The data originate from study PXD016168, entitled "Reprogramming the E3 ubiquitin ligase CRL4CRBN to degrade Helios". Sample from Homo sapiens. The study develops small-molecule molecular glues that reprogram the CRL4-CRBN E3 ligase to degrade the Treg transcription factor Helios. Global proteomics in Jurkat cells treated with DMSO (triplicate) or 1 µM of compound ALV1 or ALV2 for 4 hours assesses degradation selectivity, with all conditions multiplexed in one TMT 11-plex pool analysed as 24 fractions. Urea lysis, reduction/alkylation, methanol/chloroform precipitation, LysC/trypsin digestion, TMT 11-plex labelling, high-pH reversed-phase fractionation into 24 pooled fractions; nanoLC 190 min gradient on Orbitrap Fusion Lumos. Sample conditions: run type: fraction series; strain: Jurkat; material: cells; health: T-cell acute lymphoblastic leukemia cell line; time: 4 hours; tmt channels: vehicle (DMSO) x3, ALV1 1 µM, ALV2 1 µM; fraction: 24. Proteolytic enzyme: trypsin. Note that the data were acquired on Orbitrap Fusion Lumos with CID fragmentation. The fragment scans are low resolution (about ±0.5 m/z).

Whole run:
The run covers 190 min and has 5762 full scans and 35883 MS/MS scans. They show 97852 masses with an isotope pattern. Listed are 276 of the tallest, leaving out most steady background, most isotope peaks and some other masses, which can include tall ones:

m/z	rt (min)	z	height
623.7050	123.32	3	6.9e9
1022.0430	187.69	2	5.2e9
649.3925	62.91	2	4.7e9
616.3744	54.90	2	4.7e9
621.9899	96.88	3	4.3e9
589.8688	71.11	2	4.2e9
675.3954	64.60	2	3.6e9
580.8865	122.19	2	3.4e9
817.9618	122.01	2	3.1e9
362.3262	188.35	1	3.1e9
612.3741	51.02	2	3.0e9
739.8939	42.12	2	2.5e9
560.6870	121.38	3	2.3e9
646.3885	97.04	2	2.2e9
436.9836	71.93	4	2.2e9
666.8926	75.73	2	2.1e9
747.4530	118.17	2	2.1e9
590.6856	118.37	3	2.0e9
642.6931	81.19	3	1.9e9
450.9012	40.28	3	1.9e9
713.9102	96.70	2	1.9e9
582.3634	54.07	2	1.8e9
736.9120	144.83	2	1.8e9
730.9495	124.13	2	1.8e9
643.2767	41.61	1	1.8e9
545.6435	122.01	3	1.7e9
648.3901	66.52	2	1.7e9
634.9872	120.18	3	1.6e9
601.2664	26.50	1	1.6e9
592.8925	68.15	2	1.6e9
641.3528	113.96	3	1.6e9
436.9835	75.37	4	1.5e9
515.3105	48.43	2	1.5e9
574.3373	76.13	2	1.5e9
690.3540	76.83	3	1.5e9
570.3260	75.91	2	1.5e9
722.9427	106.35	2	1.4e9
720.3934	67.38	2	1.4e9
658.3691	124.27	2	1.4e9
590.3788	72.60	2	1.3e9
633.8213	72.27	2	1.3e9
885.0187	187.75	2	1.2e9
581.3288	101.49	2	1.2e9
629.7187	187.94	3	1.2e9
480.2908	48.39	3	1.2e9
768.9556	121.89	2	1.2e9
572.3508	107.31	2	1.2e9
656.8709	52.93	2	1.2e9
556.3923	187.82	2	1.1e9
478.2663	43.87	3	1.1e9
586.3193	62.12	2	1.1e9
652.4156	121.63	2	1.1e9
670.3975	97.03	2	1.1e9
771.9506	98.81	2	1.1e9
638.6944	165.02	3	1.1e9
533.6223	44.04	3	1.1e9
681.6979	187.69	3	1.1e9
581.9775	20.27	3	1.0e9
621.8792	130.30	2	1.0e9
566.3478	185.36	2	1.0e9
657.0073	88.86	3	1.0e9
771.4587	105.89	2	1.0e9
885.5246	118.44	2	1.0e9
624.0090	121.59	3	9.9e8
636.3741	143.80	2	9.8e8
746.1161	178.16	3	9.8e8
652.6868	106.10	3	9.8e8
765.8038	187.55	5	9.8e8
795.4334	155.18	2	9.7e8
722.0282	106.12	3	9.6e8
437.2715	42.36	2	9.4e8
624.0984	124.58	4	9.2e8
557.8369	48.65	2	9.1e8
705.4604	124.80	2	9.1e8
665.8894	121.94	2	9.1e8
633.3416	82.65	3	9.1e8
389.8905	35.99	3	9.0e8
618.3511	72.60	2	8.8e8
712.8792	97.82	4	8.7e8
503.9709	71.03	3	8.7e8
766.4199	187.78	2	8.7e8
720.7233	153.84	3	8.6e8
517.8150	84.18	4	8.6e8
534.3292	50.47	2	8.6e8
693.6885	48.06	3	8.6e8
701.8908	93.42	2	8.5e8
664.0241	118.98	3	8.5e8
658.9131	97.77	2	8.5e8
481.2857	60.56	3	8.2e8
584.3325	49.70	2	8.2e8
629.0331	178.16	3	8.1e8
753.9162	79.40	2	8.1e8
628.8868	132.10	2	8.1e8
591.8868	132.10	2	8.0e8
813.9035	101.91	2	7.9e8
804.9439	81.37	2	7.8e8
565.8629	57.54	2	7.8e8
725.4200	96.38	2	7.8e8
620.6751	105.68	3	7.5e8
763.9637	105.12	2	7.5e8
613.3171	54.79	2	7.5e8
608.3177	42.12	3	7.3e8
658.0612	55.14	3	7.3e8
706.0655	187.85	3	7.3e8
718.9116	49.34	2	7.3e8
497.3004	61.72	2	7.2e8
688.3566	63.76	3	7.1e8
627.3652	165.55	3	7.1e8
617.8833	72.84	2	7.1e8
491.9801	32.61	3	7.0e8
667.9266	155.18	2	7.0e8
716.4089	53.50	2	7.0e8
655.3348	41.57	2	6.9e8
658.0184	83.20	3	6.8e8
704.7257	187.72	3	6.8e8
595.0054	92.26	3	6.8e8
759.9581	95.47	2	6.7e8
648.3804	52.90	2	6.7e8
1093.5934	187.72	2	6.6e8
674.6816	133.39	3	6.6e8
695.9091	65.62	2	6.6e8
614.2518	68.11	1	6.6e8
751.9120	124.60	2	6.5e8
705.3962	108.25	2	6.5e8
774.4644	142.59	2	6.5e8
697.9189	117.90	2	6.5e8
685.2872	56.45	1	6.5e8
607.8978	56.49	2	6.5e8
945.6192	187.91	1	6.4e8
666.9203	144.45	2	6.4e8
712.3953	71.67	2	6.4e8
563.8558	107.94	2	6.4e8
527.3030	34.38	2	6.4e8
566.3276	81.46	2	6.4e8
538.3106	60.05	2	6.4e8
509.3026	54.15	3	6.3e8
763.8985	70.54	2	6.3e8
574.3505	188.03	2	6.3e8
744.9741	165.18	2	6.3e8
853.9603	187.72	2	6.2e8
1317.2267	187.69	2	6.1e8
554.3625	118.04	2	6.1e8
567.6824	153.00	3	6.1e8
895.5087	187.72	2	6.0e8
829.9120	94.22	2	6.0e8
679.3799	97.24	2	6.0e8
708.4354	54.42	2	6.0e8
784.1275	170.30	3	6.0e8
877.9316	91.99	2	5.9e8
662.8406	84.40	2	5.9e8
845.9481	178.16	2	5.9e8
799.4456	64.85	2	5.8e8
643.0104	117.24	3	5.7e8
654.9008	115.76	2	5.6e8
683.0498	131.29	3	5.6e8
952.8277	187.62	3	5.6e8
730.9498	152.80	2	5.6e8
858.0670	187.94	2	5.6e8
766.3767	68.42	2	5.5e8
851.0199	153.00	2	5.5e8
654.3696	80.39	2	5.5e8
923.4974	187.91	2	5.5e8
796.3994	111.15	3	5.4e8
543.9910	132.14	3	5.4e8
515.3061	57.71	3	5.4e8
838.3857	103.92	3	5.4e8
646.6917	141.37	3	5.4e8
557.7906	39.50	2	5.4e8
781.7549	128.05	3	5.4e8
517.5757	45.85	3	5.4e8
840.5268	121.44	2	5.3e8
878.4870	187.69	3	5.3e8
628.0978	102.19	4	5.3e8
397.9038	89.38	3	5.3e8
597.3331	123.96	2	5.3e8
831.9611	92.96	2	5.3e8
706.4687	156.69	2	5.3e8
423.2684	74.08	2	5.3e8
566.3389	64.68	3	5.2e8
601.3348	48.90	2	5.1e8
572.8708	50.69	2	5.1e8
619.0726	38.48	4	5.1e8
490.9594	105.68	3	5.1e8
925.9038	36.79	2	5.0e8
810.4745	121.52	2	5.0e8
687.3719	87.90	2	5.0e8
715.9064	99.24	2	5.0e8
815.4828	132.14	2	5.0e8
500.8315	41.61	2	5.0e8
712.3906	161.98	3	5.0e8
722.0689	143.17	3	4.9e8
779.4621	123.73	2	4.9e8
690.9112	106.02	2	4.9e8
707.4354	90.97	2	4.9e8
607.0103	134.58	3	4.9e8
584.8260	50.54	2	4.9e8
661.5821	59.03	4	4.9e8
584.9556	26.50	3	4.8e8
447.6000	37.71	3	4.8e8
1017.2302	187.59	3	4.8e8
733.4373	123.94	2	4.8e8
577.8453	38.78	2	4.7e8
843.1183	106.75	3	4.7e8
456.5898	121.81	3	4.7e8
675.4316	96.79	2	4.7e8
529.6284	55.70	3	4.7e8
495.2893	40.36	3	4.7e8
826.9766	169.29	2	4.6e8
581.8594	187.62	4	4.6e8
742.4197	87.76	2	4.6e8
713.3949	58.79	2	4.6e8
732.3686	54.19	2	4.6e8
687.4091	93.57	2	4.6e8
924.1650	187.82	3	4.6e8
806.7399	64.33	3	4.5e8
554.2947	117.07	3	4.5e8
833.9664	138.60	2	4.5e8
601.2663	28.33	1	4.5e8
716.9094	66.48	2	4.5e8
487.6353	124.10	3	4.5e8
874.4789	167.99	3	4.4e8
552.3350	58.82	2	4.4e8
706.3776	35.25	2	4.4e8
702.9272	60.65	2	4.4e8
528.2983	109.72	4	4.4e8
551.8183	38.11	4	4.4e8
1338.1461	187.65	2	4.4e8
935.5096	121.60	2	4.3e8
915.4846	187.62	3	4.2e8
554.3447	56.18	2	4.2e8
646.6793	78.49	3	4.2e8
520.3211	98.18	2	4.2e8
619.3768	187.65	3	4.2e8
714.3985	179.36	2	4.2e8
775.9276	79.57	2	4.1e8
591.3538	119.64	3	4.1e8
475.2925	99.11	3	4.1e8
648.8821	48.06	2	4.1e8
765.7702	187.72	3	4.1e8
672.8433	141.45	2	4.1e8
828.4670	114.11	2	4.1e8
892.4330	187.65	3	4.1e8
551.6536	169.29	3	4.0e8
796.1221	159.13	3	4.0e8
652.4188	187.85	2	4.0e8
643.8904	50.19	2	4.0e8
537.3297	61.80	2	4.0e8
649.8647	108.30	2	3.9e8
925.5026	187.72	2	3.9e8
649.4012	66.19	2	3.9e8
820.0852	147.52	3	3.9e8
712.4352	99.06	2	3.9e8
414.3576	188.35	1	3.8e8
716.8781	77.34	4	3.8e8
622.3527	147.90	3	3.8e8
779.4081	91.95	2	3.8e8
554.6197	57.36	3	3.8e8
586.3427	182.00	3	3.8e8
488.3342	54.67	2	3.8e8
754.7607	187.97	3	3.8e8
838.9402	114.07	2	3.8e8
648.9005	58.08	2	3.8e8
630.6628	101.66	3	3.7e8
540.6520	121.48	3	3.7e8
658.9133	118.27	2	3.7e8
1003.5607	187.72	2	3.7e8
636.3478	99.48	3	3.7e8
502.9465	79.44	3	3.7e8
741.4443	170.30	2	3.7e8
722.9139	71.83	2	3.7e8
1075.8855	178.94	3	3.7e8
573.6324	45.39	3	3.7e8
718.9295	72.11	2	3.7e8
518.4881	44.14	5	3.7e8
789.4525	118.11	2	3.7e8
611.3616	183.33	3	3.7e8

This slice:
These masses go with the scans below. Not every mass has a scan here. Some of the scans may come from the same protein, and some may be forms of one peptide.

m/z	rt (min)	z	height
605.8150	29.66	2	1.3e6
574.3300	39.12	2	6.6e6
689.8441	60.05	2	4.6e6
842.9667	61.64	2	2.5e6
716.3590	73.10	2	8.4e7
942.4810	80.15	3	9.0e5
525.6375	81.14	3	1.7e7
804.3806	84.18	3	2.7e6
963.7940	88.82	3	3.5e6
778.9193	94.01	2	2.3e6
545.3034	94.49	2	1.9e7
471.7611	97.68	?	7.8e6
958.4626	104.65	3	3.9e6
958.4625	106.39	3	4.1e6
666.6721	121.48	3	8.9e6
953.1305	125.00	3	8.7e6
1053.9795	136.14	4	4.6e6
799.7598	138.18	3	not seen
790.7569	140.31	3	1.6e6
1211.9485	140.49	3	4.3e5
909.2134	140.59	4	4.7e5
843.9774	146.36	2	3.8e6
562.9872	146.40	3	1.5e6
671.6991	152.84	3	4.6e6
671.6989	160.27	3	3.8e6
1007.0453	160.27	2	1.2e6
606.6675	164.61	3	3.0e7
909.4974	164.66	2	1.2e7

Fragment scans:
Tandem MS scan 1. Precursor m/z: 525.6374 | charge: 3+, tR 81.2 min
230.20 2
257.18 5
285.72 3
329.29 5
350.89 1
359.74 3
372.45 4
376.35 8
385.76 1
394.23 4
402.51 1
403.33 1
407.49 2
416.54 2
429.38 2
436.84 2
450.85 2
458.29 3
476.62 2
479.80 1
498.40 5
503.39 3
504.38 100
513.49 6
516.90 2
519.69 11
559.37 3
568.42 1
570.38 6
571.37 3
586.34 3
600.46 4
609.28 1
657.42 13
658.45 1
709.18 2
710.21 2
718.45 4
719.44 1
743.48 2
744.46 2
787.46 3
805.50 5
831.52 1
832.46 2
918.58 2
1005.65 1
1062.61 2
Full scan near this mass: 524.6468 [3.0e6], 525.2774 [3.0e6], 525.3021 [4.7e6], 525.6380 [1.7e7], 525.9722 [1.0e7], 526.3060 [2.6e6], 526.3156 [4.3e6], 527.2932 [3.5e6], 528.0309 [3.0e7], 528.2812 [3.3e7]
Interpreted peaks: {"376.35": "y1", "513.49": "y2", "257.18": "y2(2+)", "570.38": "y3", "285.72": "y3(2+)", "657.42": "y4", "329.29": "y4(2+)", "559.37": "y8(2+)", "458.29": "b2", "718.45": "b4", "805.50": "b5", "918.58": "b6", "1062.61": "b8", "600.46": "b9(2+)", "787.46": "b5-H2O", "394.23": "b5-H2O(2+)", "519.69": "prec-H2O(3+)", "658.45": "y4 13C", "719.44": "b4 13C"}
Match: (+229.16)-IDLM(+15.99)SISGHK(+229.16), very high, 99%

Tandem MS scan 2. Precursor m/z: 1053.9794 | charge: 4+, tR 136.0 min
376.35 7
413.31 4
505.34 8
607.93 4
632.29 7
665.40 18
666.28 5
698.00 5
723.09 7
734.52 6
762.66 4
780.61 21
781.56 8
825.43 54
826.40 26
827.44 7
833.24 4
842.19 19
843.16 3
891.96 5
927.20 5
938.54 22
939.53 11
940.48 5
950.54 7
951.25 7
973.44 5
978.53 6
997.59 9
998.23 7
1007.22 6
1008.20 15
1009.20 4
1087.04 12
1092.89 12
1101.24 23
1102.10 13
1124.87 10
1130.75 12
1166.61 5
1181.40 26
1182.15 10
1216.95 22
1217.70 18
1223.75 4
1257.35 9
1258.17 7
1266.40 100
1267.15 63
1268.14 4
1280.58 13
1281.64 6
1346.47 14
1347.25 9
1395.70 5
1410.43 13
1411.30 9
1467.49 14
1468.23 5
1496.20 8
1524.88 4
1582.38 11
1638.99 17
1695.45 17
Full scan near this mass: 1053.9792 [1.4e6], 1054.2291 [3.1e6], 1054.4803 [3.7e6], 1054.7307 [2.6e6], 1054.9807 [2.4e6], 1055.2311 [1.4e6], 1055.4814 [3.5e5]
Interpreted peaks: {"376.35": "y1", "505.34": "y2", "665.40": "y3", "825.43": "y4", "413.31": "y4(2+)", "938.54": "y5", "1166.61": "y7", "1223.75": "y8", "1280.58": "y9", "698.00": "y10(2+)", "842.19": "y12(2+)", "927.20": "y14(2+)", "1007.22": "y15(2+)", "607.93": "b8(2+)", "723.09": "b10(2+)", "780.61": "b11(2+)", "950.54": "b14(2+)", "1008.20": "b15(2+)", "1101.24": "b16(2+)", "1181.40": "b17(2+)", "1216.95": "b18(2+)", "1266.40": "b19(2+)", "1346.47": "b20(2+)", "1410.43": "b21(2+)", "1467.49": "b22(2+)", "1257.35": "b19-H2O(2+)", "666.28": "y3 13C", "826.40": "y4 13C", "939.53": "y5 13C", "1281.64": "y9 13C"}
Match: (+229.16)-IGGDGNNK(+229.16)DDDPNEDWC(+57.02)AVC(+57.02)QNGGDLLC(+57.02)C(+57.02)EK(+229.16), very high, 99%

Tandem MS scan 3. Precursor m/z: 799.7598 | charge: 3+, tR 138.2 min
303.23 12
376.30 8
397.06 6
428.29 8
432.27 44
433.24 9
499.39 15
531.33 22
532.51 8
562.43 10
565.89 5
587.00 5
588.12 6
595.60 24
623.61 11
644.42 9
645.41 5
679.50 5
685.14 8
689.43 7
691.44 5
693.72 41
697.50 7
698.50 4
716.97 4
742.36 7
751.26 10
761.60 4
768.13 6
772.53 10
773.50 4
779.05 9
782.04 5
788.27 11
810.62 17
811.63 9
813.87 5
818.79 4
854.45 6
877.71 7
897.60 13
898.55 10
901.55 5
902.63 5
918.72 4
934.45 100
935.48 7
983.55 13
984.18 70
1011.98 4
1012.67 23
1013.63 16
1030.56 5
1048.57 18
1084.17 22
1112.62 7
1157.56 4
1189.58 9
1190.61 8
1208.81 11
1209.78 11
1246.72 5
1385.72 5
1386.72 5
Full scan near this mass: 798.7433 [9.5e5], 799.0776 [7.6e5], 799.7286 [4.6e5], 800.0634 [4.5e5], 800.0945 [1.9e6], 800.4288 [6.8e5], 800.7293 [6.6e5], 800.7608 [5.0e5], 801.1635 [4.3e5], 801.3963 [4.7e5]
Interpreted peaks: {"303.23": "y3", "432.27": "y4", "531.33": "y5", "644.42": "y6", "772.53": "y7", "1189.58": "y10", "595.60": "y10(2+)", "1385.72": "y12", "693.72": "y12(2+)", "751.26": "y13(2+)", "428.29": "b2", "499.39": "b3", "697.50": "b5", "810.62": "b6", "897.60": "b7", "1012.67": "b8", "1208.81": "b10", "877.71": "b14(2+)", "934.45": "b15(2+)", "983.55": "b16(2+)", "679.50": "b5-H2O", "433.24": "y4 13C", "532.51": "y5 13C", "645.41": "y6 13C", "773.50": "y7 13C", "811.63": "b6 13C", "1013.63": "b8 13C", "1209.78": "b10 13C", "1386.72": "y12 13C"}
Match: (+229.16)-VVAPTISS(+27.99)PVC(+57.02)QEQLVEAGR, high, 85%; (+229.16)-VVAPTIS(+27.99)SPVC(+57.02)QEQLVEAGR, very low, 5%
The peaks do not settle the modification site.

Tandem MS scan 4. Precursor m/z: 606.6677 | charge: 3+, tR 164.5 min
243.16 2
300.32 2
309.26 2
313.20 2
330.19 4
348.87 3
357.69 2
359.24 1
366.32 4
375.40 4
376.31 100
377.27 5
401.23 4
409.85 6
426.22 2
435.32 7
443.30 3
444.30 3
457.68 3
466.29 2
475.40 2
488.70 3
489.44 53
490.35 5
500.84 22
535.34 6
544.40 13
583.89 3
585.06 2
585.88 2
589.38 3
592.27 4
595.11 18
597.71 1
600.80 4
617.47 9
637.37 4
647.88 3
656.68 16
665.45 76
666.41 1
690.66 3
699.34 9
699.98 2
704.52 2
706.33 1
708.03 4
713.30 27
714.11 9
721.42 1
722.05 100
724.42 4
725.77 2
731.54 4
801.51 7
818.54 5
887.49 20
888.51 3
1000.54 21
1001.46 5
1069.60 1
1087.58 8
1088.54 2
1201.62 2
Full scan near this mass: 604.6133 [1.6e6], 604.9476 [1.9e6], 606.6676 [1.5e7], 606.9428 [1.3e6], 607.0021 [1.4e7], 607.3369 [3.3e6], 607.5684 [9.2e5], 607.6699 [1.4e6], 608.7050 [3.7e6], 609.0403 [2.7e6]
Interpreted peaks: {"376.31": "y1", "489.44": "y2", "617.47": "y3", "309.26": "y3(2+)", "731.54": "y4", "366.32": "y4(2+)", "818.54": "y5", "409.85": "y5(2+)", "359.24": "b1", "490.35": "b2", "637.37": "b3", "724.42": "b4", "887.49": "b5", "1000.54": "b6", "500.84": "b6(2+)", "1087.58": "b7", "544.40": "b7(2+)", "1201.62": "b8", "722.05": "b10(2+)", "801.51": "y5-NH3", "435.32": "b5-H2O(2+)", "535.34": "b7-H2O(2+)", "656.68": "b9-H2O(2+) or y9-NH3(2+)", "713.30": "b10-H2O(2+) or b10-NH3(2+)", "377.27": "y1 13C", "888.51": "b5 13C", "1001.46": "b6 13C", "1088.54": "b7 13C"}
Match: (+229.16)-EMFSYLSNQIK(+229.16), very high, 99%

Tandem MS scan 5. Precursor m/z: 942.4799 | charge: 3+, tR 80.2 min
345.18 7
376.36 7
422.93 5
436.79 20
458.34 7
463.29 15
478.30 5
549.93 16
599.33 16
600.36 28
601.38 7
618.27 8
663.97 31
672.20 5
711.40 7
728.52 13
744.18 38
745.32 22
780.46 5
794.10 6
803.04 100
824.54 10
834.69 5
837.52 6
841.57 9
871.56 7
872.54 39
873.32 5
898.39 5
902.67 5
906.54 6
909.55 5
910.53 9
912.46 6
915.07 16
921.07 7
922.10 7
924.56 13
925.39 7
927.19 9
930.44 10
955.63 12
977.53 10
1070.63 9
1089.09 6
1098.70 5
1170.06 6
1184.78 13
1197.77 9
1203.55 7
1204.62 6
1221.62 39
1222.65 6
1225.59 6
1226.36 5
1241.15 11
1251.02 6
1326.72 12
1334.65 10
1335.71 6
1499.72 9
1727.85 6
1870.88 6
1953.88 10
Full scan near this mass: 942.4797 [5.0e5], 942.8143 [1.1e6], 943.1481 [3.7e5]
Interpreted peaks: {"376.36": "y1", "463.29": "y2", "600.36": "y3", "728.52": "y4", "841.57": "y5", "955.63": "y6", "478.30": "y6(2+)", "1070.63": "y7", "1221.62": "y8", "1499.72": "y10", "1727.85": "y12", "1953.88": "y14", "977.53": "y14(2+)", "1184.78": "y16(2+)", "1241.15": "y17(2+)", "345.18": "b1", "458.34": "b2", "872.54": "b4", "436.79": "b4(2+)", "1098.70": "b6", "549.93": "b6(2+)", "1197.77": "b7", "599.33": "b7(2+)", "1326.72": "b8", "663.97": "b8(2+)", "803.04": "b10(2+)", "1870.88": "b12", "1225.59": "b17(2+)", "711.40": "y4-NH3", "824.54": "y5-NH3", "1203.55": "y8-H2O", "794.10": "b10-H2O(2+)", "927.19": "b12-H2O(2+)", "601.38": "y3 13C", "1222.65": "y8 13C"}
Match: (+229.16)-DIGK(+229.16)PEVEYDC(+47.98)DNLQHSK(+229.16), high, 90%

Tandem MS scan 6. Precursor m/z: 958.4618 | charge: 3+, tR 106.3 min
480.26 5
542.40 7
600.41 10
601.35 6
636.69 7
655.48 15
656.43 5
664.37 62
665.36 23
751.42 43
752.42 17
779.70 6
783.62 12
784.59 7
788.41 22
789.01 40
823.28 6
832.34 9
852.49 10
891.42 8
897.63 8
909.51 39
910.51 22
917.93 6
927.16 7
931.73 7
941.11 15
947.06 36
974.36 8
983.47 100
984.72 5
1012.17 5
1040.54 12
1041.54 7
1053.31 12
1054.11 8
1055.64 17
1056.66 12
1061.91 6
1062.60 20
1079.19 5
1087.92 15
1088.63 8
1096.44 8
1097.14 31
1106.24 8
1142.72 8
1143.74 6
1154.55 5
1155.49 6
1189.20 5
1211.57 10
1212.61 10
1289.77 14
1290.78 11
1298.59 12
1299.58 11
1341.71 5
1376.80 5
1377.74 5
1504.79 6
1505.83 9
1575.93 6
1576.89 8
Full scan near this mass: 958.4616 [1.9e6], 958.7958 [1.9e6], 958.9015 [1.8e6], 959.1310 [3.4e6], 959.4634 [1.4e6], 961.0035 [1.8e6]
Interpreted peaks: {"480.26": "y4", "664.37": "y6", "751.42": "y7", "852.49": "y8", "909.51": "y9", "1040.54": "y10", "1154.55": "y11", "1211.57": "y12", "1298.59": "y13", "542.40": "b4", "655.48": "b5", "783.62": "b7", "897.63": "b8", "1055.64": "b10", "1142.72": "b11", "1289.77": "b12", "1376.80": "b13", "1504.79": "b14", "1575.93": "b15", "788.41": "b15(2+)", "832.34": "b16(2+)", "983.47": "b19(2+)", "891.42": "y9-H2O", "1053.31": "b21-H2O(2+)", "656.43": "b5 13C", "665.36": "y6 13C", "752.42": "y7 13C", "784.59": "b7 13C", "910.51": "y9 13C", "1041.54": "y10 13C", "1056.66": "b10 13C", "1143.74": "b11 13C", "1290.78": "b12 13C", "1299.58": "y13 13C", "1377.74": "b13 13C"}
Match: (+229.16)-AAGLLGANSASFSQASGNMGTSPSSM(+15.99)AR, very high, 99%

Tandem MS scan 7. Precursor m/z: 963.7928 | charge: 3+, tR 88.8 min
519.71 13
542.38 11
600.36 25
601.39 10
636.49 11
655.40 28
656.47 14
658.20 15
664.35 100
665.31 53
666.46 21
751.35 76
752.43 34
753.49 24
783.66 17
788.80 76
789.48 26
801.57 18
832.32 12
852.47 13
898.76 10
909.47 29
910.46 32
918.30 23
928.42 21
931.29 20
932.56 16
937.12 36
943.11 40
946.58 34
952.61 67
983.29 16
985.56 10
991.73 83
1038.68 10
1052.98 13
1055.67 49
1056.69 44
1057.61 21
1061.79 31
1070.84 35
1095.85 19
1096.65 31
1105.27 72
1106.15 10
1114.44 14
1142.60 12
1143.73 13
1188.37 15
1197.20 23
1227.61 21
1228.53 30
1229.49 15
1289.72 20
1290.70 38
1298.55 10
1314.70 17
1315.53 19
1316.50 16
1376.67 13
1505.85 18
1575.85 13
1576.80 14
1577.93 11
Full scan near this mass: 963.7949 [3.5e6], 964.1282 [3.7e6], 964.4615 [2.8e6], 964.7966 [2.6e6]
Relative to scan 6, the neutral mass is about 15.99 Da heavier. The peaks in common include that scan's b13, b15, b15(2+), b16(2+), y6, y7, y8 and y9. Moved by the same mass: scan 6's y12 to 1227.61, y13 to 1314.70.
Interpreted peaks: {"664.35": "y6", "751.35": "y7", "852.47": "y8", "909.47": "y9", "1227.61": "y12", "1314.70": "y13", "542.38": "b4", "655.40": "b5", "783.66": "b7", "1055.67": "b10", "1142.60": "b11", "1289.72": "b12", "1376.67": "b13", "1575.85": "b15", "788.80": "b15(2+)", "832.32": "b16(2+)", "656.47": "b5 13C", "665.31": "y6 13C", "752.43": "y7 13C", "1576.80": "b15 13C"}
Match: (+229.16)-AAGLLGANSASFSQASGNM(+15.99)GTSPSSM(+15.99)AR, very high, 99%

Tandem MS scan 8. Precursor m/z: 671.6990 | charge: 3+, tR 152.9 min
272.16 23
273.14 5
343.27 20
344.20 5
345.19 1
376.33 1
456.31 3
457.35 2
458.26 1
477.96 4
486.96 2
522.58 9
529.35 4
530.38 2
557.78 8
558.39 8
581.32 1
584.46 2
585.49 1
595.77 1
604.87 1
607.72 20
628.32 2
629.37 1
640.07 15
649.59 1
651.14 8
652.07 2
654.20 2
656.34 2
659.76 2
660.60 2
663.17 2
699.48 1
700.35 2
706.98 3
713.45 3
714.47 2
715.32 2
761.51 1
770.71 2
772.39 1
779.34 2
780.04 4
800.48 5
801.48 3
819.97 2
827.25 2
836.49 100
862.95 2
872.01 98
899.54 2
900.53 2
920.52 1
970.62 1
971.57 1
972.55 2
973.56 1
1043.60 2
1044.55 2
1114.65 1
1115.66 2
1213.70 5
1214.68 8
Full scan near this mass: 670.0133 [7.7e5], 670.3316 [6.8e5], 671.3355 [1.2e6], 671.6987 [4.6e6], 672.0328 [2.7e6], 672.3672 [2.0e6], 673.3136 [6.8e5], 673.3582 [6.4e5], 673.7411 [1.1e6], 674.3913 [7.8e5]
Interpreted peaks: {"272.16": "y2", "343.27": "y3", "456.31": "y4", "584.46": "y5", "713.45": "y6", "800.48": "y7", "970.62": "y9", "522.58": "b8(2+)", "1114.65": "b9", "557.78": "b9(2+)", "1213.70": "b10", "607.72": "b10(2+)", "651.14": "b11(2+)"}
Match: (+229.16)-DLDQASLAAVSQ(+0.98)QLAPR, moderate, 70%; (+229.16)-DLDQASLAAVSQQ(+0.98)LAPR, very low, 20%
The peaks do not settle the modification site.

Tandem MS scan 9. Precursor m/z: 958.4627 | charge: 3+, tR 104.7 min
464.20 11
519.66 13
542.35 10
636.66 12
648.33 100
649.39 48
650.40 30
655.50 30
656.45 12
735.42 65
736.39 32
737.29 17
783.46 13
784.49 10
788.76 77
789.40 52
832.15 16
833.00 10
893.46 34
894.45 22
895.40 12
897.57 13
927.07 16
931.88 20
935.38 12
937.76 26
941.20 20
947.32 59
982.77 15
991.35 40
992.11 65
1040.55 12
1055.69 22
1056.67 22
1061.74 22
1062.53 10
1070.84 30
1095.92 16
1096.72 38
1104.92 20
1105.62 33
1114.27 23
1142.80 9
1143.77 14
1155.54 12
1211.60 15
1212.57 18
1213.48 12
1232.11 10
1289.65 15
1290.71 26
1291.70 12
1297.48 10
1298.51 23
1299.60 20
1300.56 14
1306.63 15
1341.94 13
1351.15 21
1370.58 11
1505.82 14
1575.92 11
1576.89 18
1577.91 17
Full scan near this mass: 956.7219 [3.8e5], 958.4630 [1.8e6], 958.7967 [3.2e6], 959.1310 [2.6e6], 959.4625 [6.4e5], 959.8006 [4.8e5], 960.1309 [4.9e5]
The same precursor as scan 6, but 2 min earlier. A modification may sit on another residue here, which would move the fragments between the two sites. Recurring here: scan 6's b11, b12, b15, b15(2+), b16(2+), y10, y12 and y13.
Interpreted peaks: {"464.20": "y4", "648.33": "y6", "735.42": "y7", "893.46": "y9", "1040.55": "y10", "1211.60": "y12", "1298.51": "y13", "542.35": "b4", "655.50": "b5", "783.46": "b7", "897.57": "b8", "1055.69": "b10", "1142.80": "b11", "1289.65": "b12", "1575.92": "b15", "788.76": "b15(2+)", "832.15": "b16(2+)", "991.35": "b19(2+)", "649.39": "y6 13C", "656.45": "b5 13C", "736.39": "y7 13C", "894.45": "y9 13C", "1299.60": "y13 13C"}
Match: (+229.16)-AAGLLGANSASFSQASGNM(+15.99)GTSPSSMAR, very high, 99%

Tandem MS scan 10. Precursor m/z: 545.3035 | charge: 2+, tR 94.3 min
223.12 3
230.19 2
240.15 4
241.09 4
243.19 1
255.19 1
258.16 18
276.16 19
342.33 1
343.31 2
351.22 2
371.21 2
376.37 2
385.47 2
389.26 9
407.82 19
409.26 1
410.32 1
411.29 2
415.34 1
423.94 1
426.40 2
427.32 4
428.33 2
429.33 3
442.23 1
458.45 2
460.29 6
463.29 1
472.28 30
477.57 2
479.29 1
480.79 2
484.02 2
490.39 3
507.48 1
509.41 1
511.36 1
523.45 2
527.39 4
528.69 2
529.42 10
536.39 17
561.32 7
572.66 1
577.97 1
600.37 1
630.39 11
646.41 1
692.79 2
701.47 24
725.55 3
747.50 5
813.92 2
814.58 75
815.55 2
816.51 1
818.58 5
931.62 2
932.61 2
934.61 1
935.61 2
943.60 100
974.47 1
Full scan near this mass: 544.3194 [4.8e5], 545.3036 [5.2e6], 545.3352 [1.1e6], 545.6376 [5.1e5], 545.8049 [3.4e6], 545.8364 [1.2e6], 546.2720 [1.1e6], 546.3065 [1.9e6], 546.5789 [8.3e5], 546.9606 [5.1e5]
Interpreted peaks: {"276.16": "y2", "389.26": "y3", "460.29": "y4", "561.32": "y5", "529.42": "b3", "630.39": "b4", "701.47": "b5", "814.58": "b6", "943.60": "b7", "258.16": "y2-H2O", "371.21": "y3-H2O", "536.39": "prec-H2O(2+)", "815.55": "b6 13C"}
Match: (+229.16)-DLATALEQ, very high, 98%

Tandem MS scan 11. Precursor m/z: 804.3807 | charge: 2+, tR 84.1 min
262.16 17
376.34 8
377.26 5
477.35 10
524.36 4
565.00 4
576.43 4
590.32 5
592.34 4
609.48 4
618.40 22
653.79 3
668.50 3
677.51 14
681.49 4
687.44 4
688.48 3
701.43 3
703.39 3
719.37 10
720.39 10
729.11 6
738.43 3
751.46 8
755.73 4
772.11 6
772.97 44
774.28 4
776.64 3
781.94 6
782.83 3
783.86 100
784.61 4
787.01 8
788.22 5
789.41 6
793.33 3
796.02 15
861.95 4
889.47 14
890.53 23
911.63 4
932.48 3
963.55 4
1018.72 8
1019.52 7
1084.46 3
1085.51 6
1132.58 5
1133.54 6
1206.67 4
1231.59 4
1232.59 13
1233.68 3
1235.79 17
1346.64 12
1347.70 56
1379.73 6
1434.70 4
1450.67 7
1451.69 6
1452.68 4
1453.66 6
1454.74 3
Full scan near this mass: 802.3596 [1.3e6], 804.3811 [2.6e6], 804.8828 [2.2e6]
Interpreted peaks: {"262.16": "y2", "590.32": "y5", "719.37": "y6", "1084.46": "y9", "524.36": "b2", "687.44": "b3", "889.47": "b5", "1132.58": "b7", "1346.64": "b9", "701.43": "y6-H2O"}
Match: (+229.16)-FFYSDQ(+0.98)NVDSR, high, 90%

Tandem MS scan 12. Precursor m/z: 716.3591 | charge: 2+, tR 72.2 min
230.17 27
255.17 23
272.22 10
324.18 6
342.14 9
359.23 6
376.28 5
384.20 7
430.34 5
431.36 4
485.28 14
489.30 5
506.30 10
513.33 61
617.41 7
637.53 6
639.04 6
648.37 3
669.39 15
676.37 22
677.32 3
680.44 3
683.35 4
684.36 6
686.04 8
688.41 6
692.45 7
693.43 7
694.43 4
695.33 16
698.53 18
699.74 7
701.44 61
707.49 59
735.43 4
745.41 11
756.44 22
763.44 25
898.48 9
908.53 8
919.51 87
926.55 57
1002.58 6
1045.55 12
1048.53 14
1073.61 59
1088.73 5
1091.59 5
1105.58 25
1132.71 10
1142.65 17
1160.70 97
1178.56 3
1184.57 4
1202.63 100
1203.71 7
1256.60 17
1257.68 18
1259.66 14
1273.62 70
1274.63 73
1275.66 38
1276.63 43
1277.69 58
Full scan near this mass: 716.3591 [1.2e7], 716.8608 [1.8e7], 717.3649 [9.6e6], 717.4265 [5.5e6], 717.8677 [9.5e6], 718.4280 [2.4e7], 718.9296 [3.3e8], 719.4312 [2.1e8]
Interpreted peaks: {"272.22": "y2", "359.23": "y3", "506.30": "y4", "669.39": "y5", "756.44": "y6", "919.51": "y7", "1048.53": "y8", "1105.58": "y9", "384.20": "b2", "513.33": "b3", "676.37": "b4", "763.44": "b5", "926.55": "b6", "1073.61": "b7", "1160.70": "b8", "1257.68": "b9", "255.17": "y2-NH3", "489.30": "y4-NH3", "745.41": "b5-H2O", "908.53": "b6-H2O", "1142.65": "b8-H2O", "485.28": "a3", "648.37": "a4", "735.43": "a5", "898.48": "a6", "1045.55": "a7", "707.49": "prec-H2O(2+)", "677.32": "b4 13C"}
Match: (+229.16)-PGEYSYFSPR, very high, 99%

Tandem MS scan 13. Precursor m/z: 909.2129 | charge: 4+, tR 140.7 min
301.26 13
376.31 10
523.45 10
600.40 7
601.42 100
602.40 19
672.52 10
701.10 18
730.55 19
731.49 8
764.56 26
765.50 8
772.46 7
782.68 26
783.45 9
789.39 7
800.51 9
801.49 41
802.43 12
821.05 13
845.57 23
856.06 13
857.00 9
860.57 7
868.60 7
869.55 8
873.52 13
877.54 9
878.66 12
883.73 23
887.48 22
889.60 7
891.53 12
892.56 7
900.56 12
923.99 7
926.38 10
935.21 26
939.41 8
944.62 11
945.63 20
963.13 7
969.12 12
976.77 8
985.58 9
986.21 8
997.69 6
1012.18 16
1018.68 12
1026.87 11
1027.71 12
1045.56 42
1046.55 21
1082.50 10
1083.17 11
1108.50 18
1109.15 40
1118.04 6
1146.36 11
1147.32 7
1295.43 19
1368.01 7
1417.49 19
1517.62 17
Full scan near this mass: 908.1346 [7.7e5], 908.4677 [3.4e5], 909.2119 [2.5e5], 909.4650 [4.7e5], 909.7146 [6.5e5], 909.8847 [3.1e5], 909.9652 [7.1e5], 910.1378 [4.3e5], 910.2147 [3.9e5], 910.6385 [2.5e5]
Interpreted peaks: {"376.31": "y1", "601.42": "y3", "301.26": "y3(2+)", "730.55": "y4", "801.49": "y5", "900.56": "y6", "672.52": "y10(2+)", "701.10": "y11(2+)", "782.68": "y12(2+)", "883.73": "y14(2+)", "997.69": "y16(2+)", "1082.50": "y18(2+)", "1295.43": "y22(2+)", "772.46": "b5", "944.62": "b7", "1045.56": "b8", "523.45": "b8(2+)", "821.05": "b14(2+)", "878.66": "b15(2+)", "935.21": "b16(2+)", "985.58": "b17(2+)", "1118.04": "b19(2+)", "1368.01": "b24(2+)", "1417.49": "b25(2+)", "1517.62": "b27(2+)", "869.55": "b15-H2O(2+)", "602.40": "y3 13C", "731.49": "y4 13C", "802.43": "y5 13C", "1046.55": "b8 13C"}
Match: (+229.16)-TAQQNGDTPEAQGLDITTYGESNLVAEPQK(+229.16), very high, 99%

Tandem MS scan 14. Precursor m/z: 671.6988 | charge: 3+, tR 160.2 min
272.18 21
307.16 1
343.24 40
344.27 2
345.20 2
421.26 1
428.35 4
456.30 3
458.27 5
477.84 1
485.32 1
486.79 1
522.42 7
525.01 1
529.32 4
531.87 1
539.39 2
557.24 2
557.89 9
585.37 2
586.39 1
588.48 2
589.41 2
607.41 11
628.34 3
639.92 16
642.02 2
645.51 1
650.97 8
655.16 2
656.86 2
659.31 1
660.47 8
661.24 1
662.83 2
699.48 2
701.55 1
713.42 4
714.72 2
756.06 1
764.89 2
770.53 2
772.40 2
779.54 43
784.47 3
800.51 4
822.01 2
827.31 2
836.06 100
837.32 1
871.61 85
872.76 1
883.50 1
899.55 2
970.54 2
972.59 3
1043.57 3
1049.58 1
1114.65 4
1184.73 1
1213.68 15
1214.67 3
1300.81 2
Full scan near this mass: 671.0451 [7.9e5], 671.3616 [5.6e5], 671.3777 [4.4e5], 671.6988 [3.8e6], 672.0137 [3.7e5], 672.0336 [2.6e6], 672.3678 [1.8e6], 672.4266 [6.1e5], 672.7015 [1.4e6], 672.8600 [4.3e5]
Interpreted peaks: {"272.18": "y2", "343.24": "y3", "456.30": "y4", "585.37": "y5", "713.42": "y6", "800.51": "y7", "899.55": "y8", "970.54": "y9", "656.86": "y13(2+)", "458.27": "b2", "972.59": "b7", "1043.57": "b8", "522.42": "b8(2+)", "1114.65": "b9", "557.89": "b9(2+)", "1213.68": "b10", "607.41": "b10(2+)", "650.97": "b11(2+)", "779.54": "b13(2+)", "836.06": "b14(2+)", "871.61": "b15(2+)", "1214.67": "b10 13C"}
Match: (+229.16)-DLDQASLAAVSQQ(+0.98)LAPR, high, 95%

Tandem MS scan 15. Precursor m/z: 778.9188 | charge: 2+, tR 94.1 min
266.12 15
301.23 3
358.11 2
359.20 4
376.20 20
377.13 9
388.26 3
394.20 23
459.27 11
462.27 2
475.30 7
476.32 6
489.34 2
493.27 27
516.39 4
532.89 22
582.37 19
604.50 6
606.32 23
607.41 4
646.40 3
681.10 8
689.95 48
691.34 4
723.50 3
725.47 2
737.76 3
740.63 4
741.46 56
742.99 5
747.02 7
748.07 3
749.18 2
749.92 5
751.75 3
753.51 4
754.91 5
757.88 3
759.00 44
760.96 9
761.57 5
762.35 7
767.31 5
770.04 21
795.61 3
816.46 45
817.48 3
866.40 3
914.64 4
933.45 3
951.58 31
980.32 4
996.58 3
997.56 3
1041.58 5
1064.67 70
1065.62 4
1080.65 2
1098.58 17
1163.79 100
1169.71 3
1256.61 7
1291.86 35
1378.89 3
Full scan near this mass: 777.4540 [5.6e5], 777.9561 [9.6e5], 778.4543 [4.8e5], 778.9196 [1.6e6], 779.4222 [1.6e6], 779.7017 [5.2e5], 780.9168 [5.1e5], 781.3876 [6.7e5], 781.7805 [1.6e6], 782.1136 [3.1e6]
Interpreted peaks: {"266.12": "y2", "394.20": "y3", "493.27": "y4", "606.32": "y5", "816.46": "y7", "1041.58": "y9", "1098.58": "y10", "1169.71": "y11", "1256.61": "y12", "301.23": "b1", "388.26": "b2", "459.27": "b3", "516.39": "b4", "741.46": "b6", "951.58": "b8", "1064.67": "b9", "1163.79": "b10", "1291.86": "b11", "1378.89": "b12", "376.20": "y3-H2O", "475.30": "y4-H2O", "1080.65": "y10-H2O", "723.50": "b6-H2O", "770.04": "prec-H2O(2+)", "607.41": "y5 13C", "817.48": "y7 13C", "1065.62": "b9 13C"}
Match: (+229.16)-ASAGPQPLLVQSC(+57.02), very high, 99%

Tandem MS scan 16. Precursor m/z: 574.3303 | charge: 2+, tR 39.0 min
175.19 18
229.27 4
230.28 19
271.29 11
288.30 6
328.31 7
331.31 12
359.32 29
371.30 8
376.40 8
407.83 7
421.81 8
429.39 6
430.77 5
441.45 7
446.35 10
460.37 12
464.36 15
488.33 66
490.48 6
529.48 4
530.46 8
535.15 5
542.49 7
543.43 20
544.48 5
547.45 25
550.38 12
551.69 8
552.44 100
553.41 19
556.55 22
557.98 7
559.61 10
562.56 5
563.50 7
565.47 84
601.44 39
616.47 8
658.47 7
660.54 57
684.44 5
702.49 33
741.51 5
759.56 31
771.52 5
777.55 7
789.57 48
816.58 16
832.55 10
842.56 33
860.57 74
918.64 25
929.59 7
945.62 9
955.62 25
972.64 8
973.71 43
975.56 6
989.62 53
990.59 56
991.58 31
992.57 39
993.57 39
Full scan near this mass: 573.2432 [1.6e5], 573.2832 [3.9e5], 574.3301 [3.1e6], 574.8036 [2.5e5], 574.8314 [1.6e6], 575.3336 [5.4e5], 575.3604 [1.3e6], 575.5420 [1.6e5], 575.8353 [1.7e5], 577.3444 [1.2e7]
Interpreted peaks: {"175.19": "y1", "288.30": "y2", "446.35": "y4", "547.45": "y5", "660.54": "y6", "789.57": "y7", "359.32": "b1", "488.33": "b2", "601.44": "b3", "702.49": "b4", "759.56": "b5", "860.57": "b6", "973.71": "b7", "271.29": "y2-NH3", "371.30": "y3-H2O", "429.39": "y4-NH3", "529.48": "y5-H2O", "530.46": "y5-NH3", "771.52": "y7-H2O", "684.44": "b4-H2O", "741.51": "b5-H2O", "842.56": "b6-H2O", "955.62": "b7-H2O", "331.31": "a1", "460.37": "a2", "832.55": "a6", "945.62": "a7", "565.47": "prec-H2O(2+)"}
Match: (+229.16)-EEITGTLR, very high, 99%

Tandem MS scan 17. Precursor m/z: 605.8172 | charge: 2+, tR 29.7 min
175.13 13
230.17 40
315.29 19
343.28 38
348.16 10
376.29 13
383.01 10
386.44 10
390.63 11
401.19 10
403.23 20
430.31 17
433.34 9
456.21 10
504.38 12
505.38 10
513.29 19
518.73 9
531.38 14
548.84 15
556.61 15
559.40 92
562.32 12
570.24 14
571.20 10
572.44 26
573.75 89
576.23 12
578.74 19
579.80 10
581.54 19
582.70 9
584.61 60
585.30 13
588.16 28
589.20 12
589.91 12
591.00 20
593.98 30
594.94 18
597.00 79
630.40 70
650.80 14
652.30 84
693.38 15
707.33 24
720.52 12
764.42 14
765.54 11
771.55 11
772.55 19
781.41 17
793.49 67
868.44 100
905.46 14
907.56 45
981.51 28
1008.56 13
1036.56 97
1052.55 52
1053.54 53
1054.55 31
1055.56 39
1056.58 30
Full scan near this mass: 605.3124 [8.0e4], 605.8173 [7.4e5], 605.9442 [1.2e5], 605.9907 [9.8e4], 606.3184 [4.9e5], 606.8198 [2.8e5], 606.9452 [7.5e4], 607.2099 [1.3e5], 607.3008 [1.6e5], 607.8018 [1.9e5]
Interpreted peaks: {"175.13": "y1", "652.30": "y5", "781.41": "y6", "868.44": "y7", "343.28": "b1", "430.31": "b2", "559.40": "b3", "630.40": "b4", "793.49": "b5", "907.56": "b6", "1036.56": "b7", "401.19": "y3-NH3", "315.29": "a1", "531.38": "a3", "1008.56": "a7", "597.00": "prec-H2O(2+)"}
Match: (+229.16)-LSEAYNER, very high, 99%

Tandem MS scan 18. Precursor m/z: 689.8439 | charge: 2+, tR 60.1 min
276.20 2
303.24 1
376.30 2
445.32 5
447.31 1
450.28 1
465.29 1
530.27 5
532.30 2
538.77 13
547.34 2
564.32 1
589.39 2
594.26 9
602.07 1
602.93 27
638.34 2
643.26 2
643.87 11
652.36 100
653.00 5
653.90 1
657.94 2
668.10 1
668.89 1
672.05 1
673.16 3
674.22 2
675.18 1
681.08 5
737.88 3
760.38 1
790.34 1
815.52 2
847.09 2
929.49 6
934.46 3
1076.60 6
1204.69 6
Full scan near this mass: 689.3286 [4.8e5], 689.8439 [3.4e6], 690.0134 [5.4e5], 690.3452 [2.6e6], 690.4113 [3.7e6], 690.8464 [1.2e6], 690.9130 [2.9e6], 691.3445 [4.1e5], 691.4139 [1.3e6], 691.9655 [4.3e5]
Interpreted peaks: {"303.24": "y3", "450.28": "y4", "564.32": "y5", "934.46": "y9", "445.32": "b3", "815.52": "b7", "929.49": "b8", "1076.60": "b9", "1204.69": "b10", "547.34": "y5-NH3", "681.08": "prec-H2O(2+)"}
Match: (+229.16)-SGASGPENFQVG, high, 90%

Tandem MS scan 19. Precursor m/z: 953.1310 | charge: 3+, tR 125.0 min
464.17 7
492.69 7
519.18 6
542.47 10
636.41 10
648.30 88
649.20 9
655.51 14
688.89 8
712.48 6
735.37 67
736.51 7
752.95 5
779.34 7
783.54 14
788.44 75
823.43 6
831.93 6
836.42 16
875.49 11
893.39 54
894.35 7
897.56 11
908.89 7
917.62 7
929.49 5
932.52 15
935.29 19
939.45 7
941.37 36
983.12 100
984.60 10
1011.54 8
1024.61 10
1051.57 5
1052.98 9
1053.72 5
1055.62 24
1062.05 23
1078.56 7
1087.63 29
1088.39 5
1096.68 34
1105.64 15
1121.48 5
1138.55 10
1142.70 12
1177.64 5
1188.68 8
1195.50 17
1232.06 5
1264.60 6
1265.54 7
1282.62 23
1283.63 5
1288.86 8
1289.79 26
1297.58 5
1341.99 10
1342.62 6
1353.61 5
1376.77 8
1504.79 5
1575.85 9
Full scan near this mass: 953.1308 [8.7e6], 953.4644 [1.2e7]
Against scan 6, this peptide measures about 15.99 Da lighter. Shared peaks include that scan's b11, b12, b13, b14, b15, b15(2+), b16(2+) and b19(2+). Moved by the same mass: that scan's y4 to 464.17, y6 to 648.30, y7 to 735.37, y8 to 836.42, y9 to 893.39.
Interpreted peaks: {"464.17": "y4", "648.30": "y6", "735.37": "y7", "836.42": "y8", "893.39": "y9", "1024.61": "y10", "1138.55": "y11", "1195.50": "y12", "1282.62": "y13", "1353.61": "y14", "542.47": "b4", "655.51": "b5", "712.48": "b6", "783.54": "b7", "897.56": "b8", "984.60": "b9", "1055.62": "b10", "1142.70": "b11", "1289.79": "b12", "1376.77": "b13", "1504.79": "b14", "752.95": "b14(2+)", "1575.85": "b15", "788.44": "b15(2+)", "831.93": "b16(2+)", "917.62": "b18(2+)", "983.12": "b19(2+)", "1011.54": "b20(2+)", "1062.05": "b21(2+)", "1105.64": "b22(2+)", "1341.99": "b27(2+)", "875.49": "y9-H2O", "1121.48": "y11-NH3", "1177.64": "y12-H2O", "1264.60": "y13-H2O", "1265.54": "y13-NH3", "1052.98": "b21-H2O(2+)", "1096.68": "b22-H2O(2+)", "1188.68": "b24-H2O(2+)", "649.20": "y6 13C", "736.51": "y7 13C", "894.35": "y9 13C", "1283.63": "y13 13C"}
Match: (+229.16)-AAGLLGANSASFSQASGNMGTSPSSMAR, very high, 99%

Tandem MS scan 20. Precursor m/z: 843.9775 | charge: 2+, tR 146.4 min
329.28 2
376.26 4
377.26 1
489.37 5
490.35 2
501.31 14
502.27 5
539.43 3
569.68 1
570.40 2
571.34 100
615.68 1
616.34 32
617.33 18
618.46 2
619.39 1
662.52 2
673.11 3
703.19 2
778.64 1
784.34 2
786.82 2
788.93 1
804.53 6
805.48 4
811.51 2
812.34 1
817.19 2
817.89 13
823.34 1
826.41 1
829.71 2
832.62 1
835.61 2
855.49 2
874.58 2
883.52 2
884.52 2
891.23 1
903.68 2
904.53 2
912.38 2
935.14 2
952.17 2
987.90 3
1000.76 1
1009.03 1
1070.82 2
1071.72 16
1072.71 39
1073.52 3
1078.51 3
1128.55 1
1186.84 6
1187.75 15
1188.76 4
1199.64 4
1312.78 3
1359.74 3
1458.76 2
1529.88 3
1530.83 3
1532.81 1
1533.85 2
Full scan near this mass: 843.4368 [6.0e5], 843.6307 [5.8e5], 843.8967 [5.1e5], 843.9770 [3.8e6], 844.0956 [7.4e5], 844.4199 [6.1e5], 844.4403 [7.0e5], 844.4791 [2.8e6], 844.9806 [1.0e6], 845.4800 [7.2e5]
Interpreted peaks: {"376.26": "y1", "489.37": "y2", "618.46": "y3", "804.53": "y4", "1071.72": "y7", "1186.84": "y8", "501.31": "b3", "616.34": "b4", "784.34": "b6", "883.52": "b7", "377.26": "y1 13C", "490.35": "y2 13C", "502.27": "b3 13C"}
Match: (+229.16)-VGDDPAVWQ(+0.98)LK(+229.16), high, 90%

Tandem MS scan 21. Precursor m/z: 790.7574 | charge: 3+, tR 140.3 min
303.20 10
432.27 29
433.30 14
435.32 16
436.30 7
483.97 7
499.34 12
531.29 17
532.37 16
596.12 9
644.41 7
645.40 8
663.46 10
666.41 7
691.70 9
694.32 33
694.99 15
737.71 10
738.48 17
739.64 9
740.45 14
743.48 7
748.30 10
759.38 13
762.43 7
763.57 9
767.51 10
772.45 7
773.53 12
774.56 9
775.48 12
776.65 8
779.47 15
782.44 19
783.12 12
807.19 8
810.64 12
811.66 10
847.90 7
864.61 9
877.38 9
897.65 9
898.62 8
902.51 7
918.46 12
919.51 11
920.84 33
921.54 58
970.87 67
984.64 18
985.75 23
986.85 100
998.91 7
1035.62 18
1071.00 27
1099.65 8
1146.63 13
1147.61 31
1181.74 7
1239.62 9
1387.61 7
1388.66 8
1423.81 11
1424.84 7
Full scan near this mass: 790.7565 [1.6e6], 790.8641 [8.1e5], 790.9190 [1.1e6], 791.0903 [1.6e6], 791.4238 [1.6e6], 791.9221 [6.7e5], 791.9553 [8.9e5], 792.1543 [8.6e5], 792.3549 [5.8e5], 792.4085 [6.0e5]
Relative to scan 3, the neutral mass is about 27.01 Da lighter. The peaks in common include that scan's b3, b6, b7, y3, y4, y5 and y6. Shifted by that mass, divided by the ion's charge: scan 3's b15(2+) to 920.84, y13(2+) to 737.71.
Interpreted peaks: {"303.20": "y3", "432.27": "y4", "531.29": "y5", "644.41": "y6", "773.53": "y7", "902.51": "y8", "596.12": "y10(2+)", "645.40": "y11(2+)", "694.32": "y12(2+)", "737.71": "y13(2+)", "499.34": "b3", "810.64": "b6", "897.65": "b7", "984.64": "b8", "920.84": "b15(2+)"}
Match: (+229.16)-VVAPTISSPVC(+57.02)QEQ(+0.98)LVEAGR, moderate, 80%; (+229.16)-VVAPTISSPVC(+57.02)Q(+0.98)EQLVEAGR, very low, 10%
The peaks do not settle the modification site.

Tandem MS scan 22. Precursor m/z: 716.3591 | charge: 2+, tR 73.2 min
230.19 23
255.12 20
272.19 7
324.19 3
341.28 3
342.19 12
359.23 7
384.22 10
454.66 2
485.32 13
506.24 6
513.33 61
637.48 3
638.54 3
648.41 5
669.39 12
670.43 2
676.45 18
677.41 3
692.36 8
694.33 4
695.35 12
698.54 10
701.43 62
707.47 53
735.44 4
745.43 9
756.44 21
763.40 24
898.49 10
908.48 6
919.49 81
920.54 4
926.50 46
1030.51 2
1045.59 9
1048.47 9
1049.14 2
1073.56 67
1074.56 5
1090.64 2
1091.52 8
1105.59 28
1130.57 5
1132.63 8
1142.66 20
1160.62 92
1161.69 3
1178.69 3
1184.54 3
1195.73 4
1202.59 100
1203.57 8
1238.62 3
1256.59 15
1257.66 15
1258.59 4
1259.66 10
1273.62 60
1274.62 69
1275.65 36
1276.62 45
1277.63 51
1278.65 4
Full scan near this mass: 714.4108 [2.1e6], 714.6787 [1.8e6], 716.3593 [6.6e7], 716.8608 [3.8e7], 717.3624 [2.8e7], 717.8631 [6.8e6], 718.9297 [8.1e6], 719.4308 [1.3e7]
Same precursor as scan 12. Recurring here: scan 12's y2, y3, y4, y5, y6, y7, y8 and y9.
Interpreted peaks: {"272.19": "y2", "359.23": "y3", "506.24": "y4", "669.39": "y5", "756.44": "y6", "919.49": "y7", "1048.47": "y8", "1105.59": "y9", "384.22": "b2", "513.33": "b3", "676.45": "b4", "763.40": "b5", "926.50": "b6", "1073.56": "b7", "1160.62": "b8", "1257.66": "b9", "255.12": "y2-NH3", "341.28": "y3-H2O", "342.19": "y3-NH3", "1030.51": "y8-H2O", "745.43": "b5-H2O", "908.48": "b6-H2O", "1142.66": "b8-H2O", "485.32": "a3", "648.41": "a4", "735.44": "a5", "898.49": "a6", "1045.59": "a7", "1132.63": "a8", "707.47": "prec-H2O(2+)", "670.43": "y5 13C", "677.41": "b4 13C", "920.54": "y7 13C", "1074.56": "b7 13C", "1161.69": "b8 13C", "1258.59": "b9 13C"}
Match: (+229.16)-PGEYSYFSPR, very high, 99%

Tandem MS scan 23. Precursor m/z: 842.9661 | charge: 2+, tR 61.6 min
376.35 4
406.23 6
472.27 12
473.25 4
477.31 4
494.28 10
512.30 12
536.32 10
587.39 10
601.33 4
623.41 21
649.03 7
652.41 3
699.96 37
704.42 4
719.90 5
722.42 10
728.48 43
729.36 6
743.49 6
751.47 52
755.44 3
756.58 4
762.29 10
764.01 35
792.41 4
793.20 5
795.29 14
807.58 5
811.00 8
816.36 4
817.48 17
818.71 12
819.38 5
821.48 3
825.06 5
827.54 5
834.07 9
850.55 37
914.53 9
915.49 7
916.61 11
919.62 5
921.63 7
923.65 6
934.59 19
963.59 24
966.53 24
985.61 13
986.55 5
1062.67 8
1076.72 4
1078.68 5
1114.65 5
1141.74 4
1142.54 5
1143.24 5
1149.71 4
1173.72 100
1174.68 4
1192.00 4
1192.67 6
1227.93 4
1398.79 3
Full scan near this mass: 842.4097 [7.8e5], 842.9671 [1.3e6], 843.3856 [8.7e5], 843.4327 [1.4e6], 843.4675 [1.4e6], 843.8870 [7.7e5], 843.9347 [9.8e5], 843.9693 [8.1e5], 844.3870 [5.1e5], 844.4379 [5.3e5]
Interpreted peaks: {"376.35": "y1", "536.32": "y2", "623.41": "y3", "751.47": "y4", "850.55": "y5", "963.59": "y6", "1076.72": "y7", "1173.72": "y8", "587.39": "y8(2+)", "1398.79": "y10", "699.96": "y10(2+)", "728.48": "y11(2+)", "764.01": "y12(2+)", "512.30": "b6", "722.42": "b8", "934.59": "b10", "1062.67": "b11", "1149.71": "b12", "494.28": "b6-H2O", "704.42": "b8-H2O", "817.48": "b9-H2O", "916.61": "b10-H2O", "834.07": "prec-H2O(2+)", "1174.68": "y8 13C"}
Match: ASAGPQPLLVQSC(+57.02)K(+229.16), very high, 99%

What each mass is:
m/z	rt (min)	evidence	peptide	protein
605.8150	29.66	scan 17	(+229.16)-LSEAYNER	SEPSECS
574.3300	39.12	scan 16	(+229.16)-EEITGTLR	TLN1
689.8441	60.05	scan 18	(+229.16)-SGASGPENFQVG	TLN1
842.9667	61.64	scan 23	ASAGPQPLLVQSC(+57.02)K(+229.16)	TLN1
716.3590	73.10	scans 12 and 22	(+229.16)-PGEYSYFSPR	NCAPH
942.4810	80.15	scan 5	(+229.16)-DIGK(+229.16)PEVEYDC(+47.98)DNLQHSK(+229.16)	TRIM33
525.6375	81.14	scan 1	(+229.16)-IDLM(+15.99)SISGHK(+229.16)	NFS1
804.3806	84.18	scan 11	(+229.16)-FFYSDQ(+0.98)NVDSR	TLN1 (or a close relative)
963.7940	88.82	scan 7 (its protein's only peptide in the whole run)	(+229.16)-AAGLLGANSASFSQASGNM(+15.99)GTSPSSM(+15.99)AR	DERPC (rests on one peptide)
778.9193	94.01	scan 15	(+229.16)-ASAGPQPLLVQSC(+57.02)	TLN1
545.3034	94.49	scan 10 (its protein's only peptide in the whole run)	(+229.16)-DLATALEQ	BID (rests on one peptide)
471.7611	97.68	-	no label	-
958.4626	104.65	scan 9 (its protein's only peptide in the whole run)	(+229.16)-AAGLLGANSASFSQASGNM(+15.99)GTSPSSMAR	DERPC (rests on one peptide)
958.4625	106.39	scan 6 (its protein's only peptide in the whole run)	(+229.16)-AAGLLGANSASFSQASGNMGTSPSSM(+15.99)AR	DERPC (rests on one peptide)
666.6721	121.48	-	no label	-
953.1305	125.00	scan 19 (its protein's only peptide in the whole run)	(+229.16)-AAGLLGANSASFSQASGNMGTSPSSMAR	DERPC (rests on one peptide)
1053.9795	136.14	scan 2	(+229.16)-IGGDGNNK(+229.16)DDDPNEDWC(+57.02)AVC(+57.02)QNGGDLLC(+57.02)C(+57.02)EK(+229.16)	TRIM33
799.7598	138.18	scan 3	(+229.16)-VVAPTISS(+27.99)PVC(+57.02)QEQLVEAGR (site uncertain)	TLN1
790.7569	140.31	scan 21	(+229.16)-VVAPTISSPVC(+57.02)QEQ(+0.98)LVEAGR (site uncertain)	TLN1
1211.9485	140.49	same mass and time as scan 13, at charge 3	(+229.16)-TAQQNGDTPEAQGLDITTYGESNLVAEPQK(+229.16)	NCAPH
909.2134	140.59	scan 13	(+229.16)-TAQQNGDTPEAQGLDITTYGESNLVAEPQK(+229.16)	NCAPH
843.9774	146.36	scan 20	(+229.16)-VGDDPAVWQ(+0.98)LK(+229.16)	TLN1
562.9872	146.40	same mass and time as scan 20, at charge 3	(+229.16)-VGDDPAVWQ(+0.98)LK(+229.16)	TLN1
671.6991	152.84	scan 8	(+229.16)-DLDQASLAAVSQ(+0.98)QLAPR (site uncertain)	TLN1
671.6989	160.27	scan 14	(+229.16)-DLDQASLAAVSQQ(+0.98)LAPR	TLN1
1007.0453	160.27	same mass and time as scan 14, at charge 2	(+229.16)-DLDQASLAAVSQQ(+0.98)LAPR	TLN1
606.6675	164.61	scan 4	(+229.16)-EMFSYLSNQIK(+229.16)	SEPSECS
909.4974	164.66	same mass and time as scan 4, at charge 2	(+229.16)-EMFSYLSNQIK(+229.16)	SEPSECS

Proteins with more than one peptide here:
- Scans 2 and 5: 2 peptides of E3 ubiquitin-protein ligase TRIM33 (TRIM33, Q9UPN9). These scans cover residues 874-904 and 933-950 of its 1127 residues.
- Scans 3, 8, 11, 14, 15, 16, 18, 20, 21 and 23: 8 peptides of Talin-1 (TLN1, Q9Y490). These scans cover residues 139-146, 197-207, 455-466, 722-741, 944-957, 1674-1690 and 2105-2115 of its 2541 residues. 1 of the peptides could also come from a close relative.
- Scans 4 and 17: 2 peptides of O-phosphoseryl-tRNA(Sec) selenium transferase (SEPSECS, Q9HD40). These scans cover residues 343-353 and 355-362 of its 501 residues.
- Scans 12, 13 and 22: 2 peptides of Condensin complex subunit 2 (NCAPH, Q15003). These scans cover residues 425-434 and 598-627 of its 741 residues.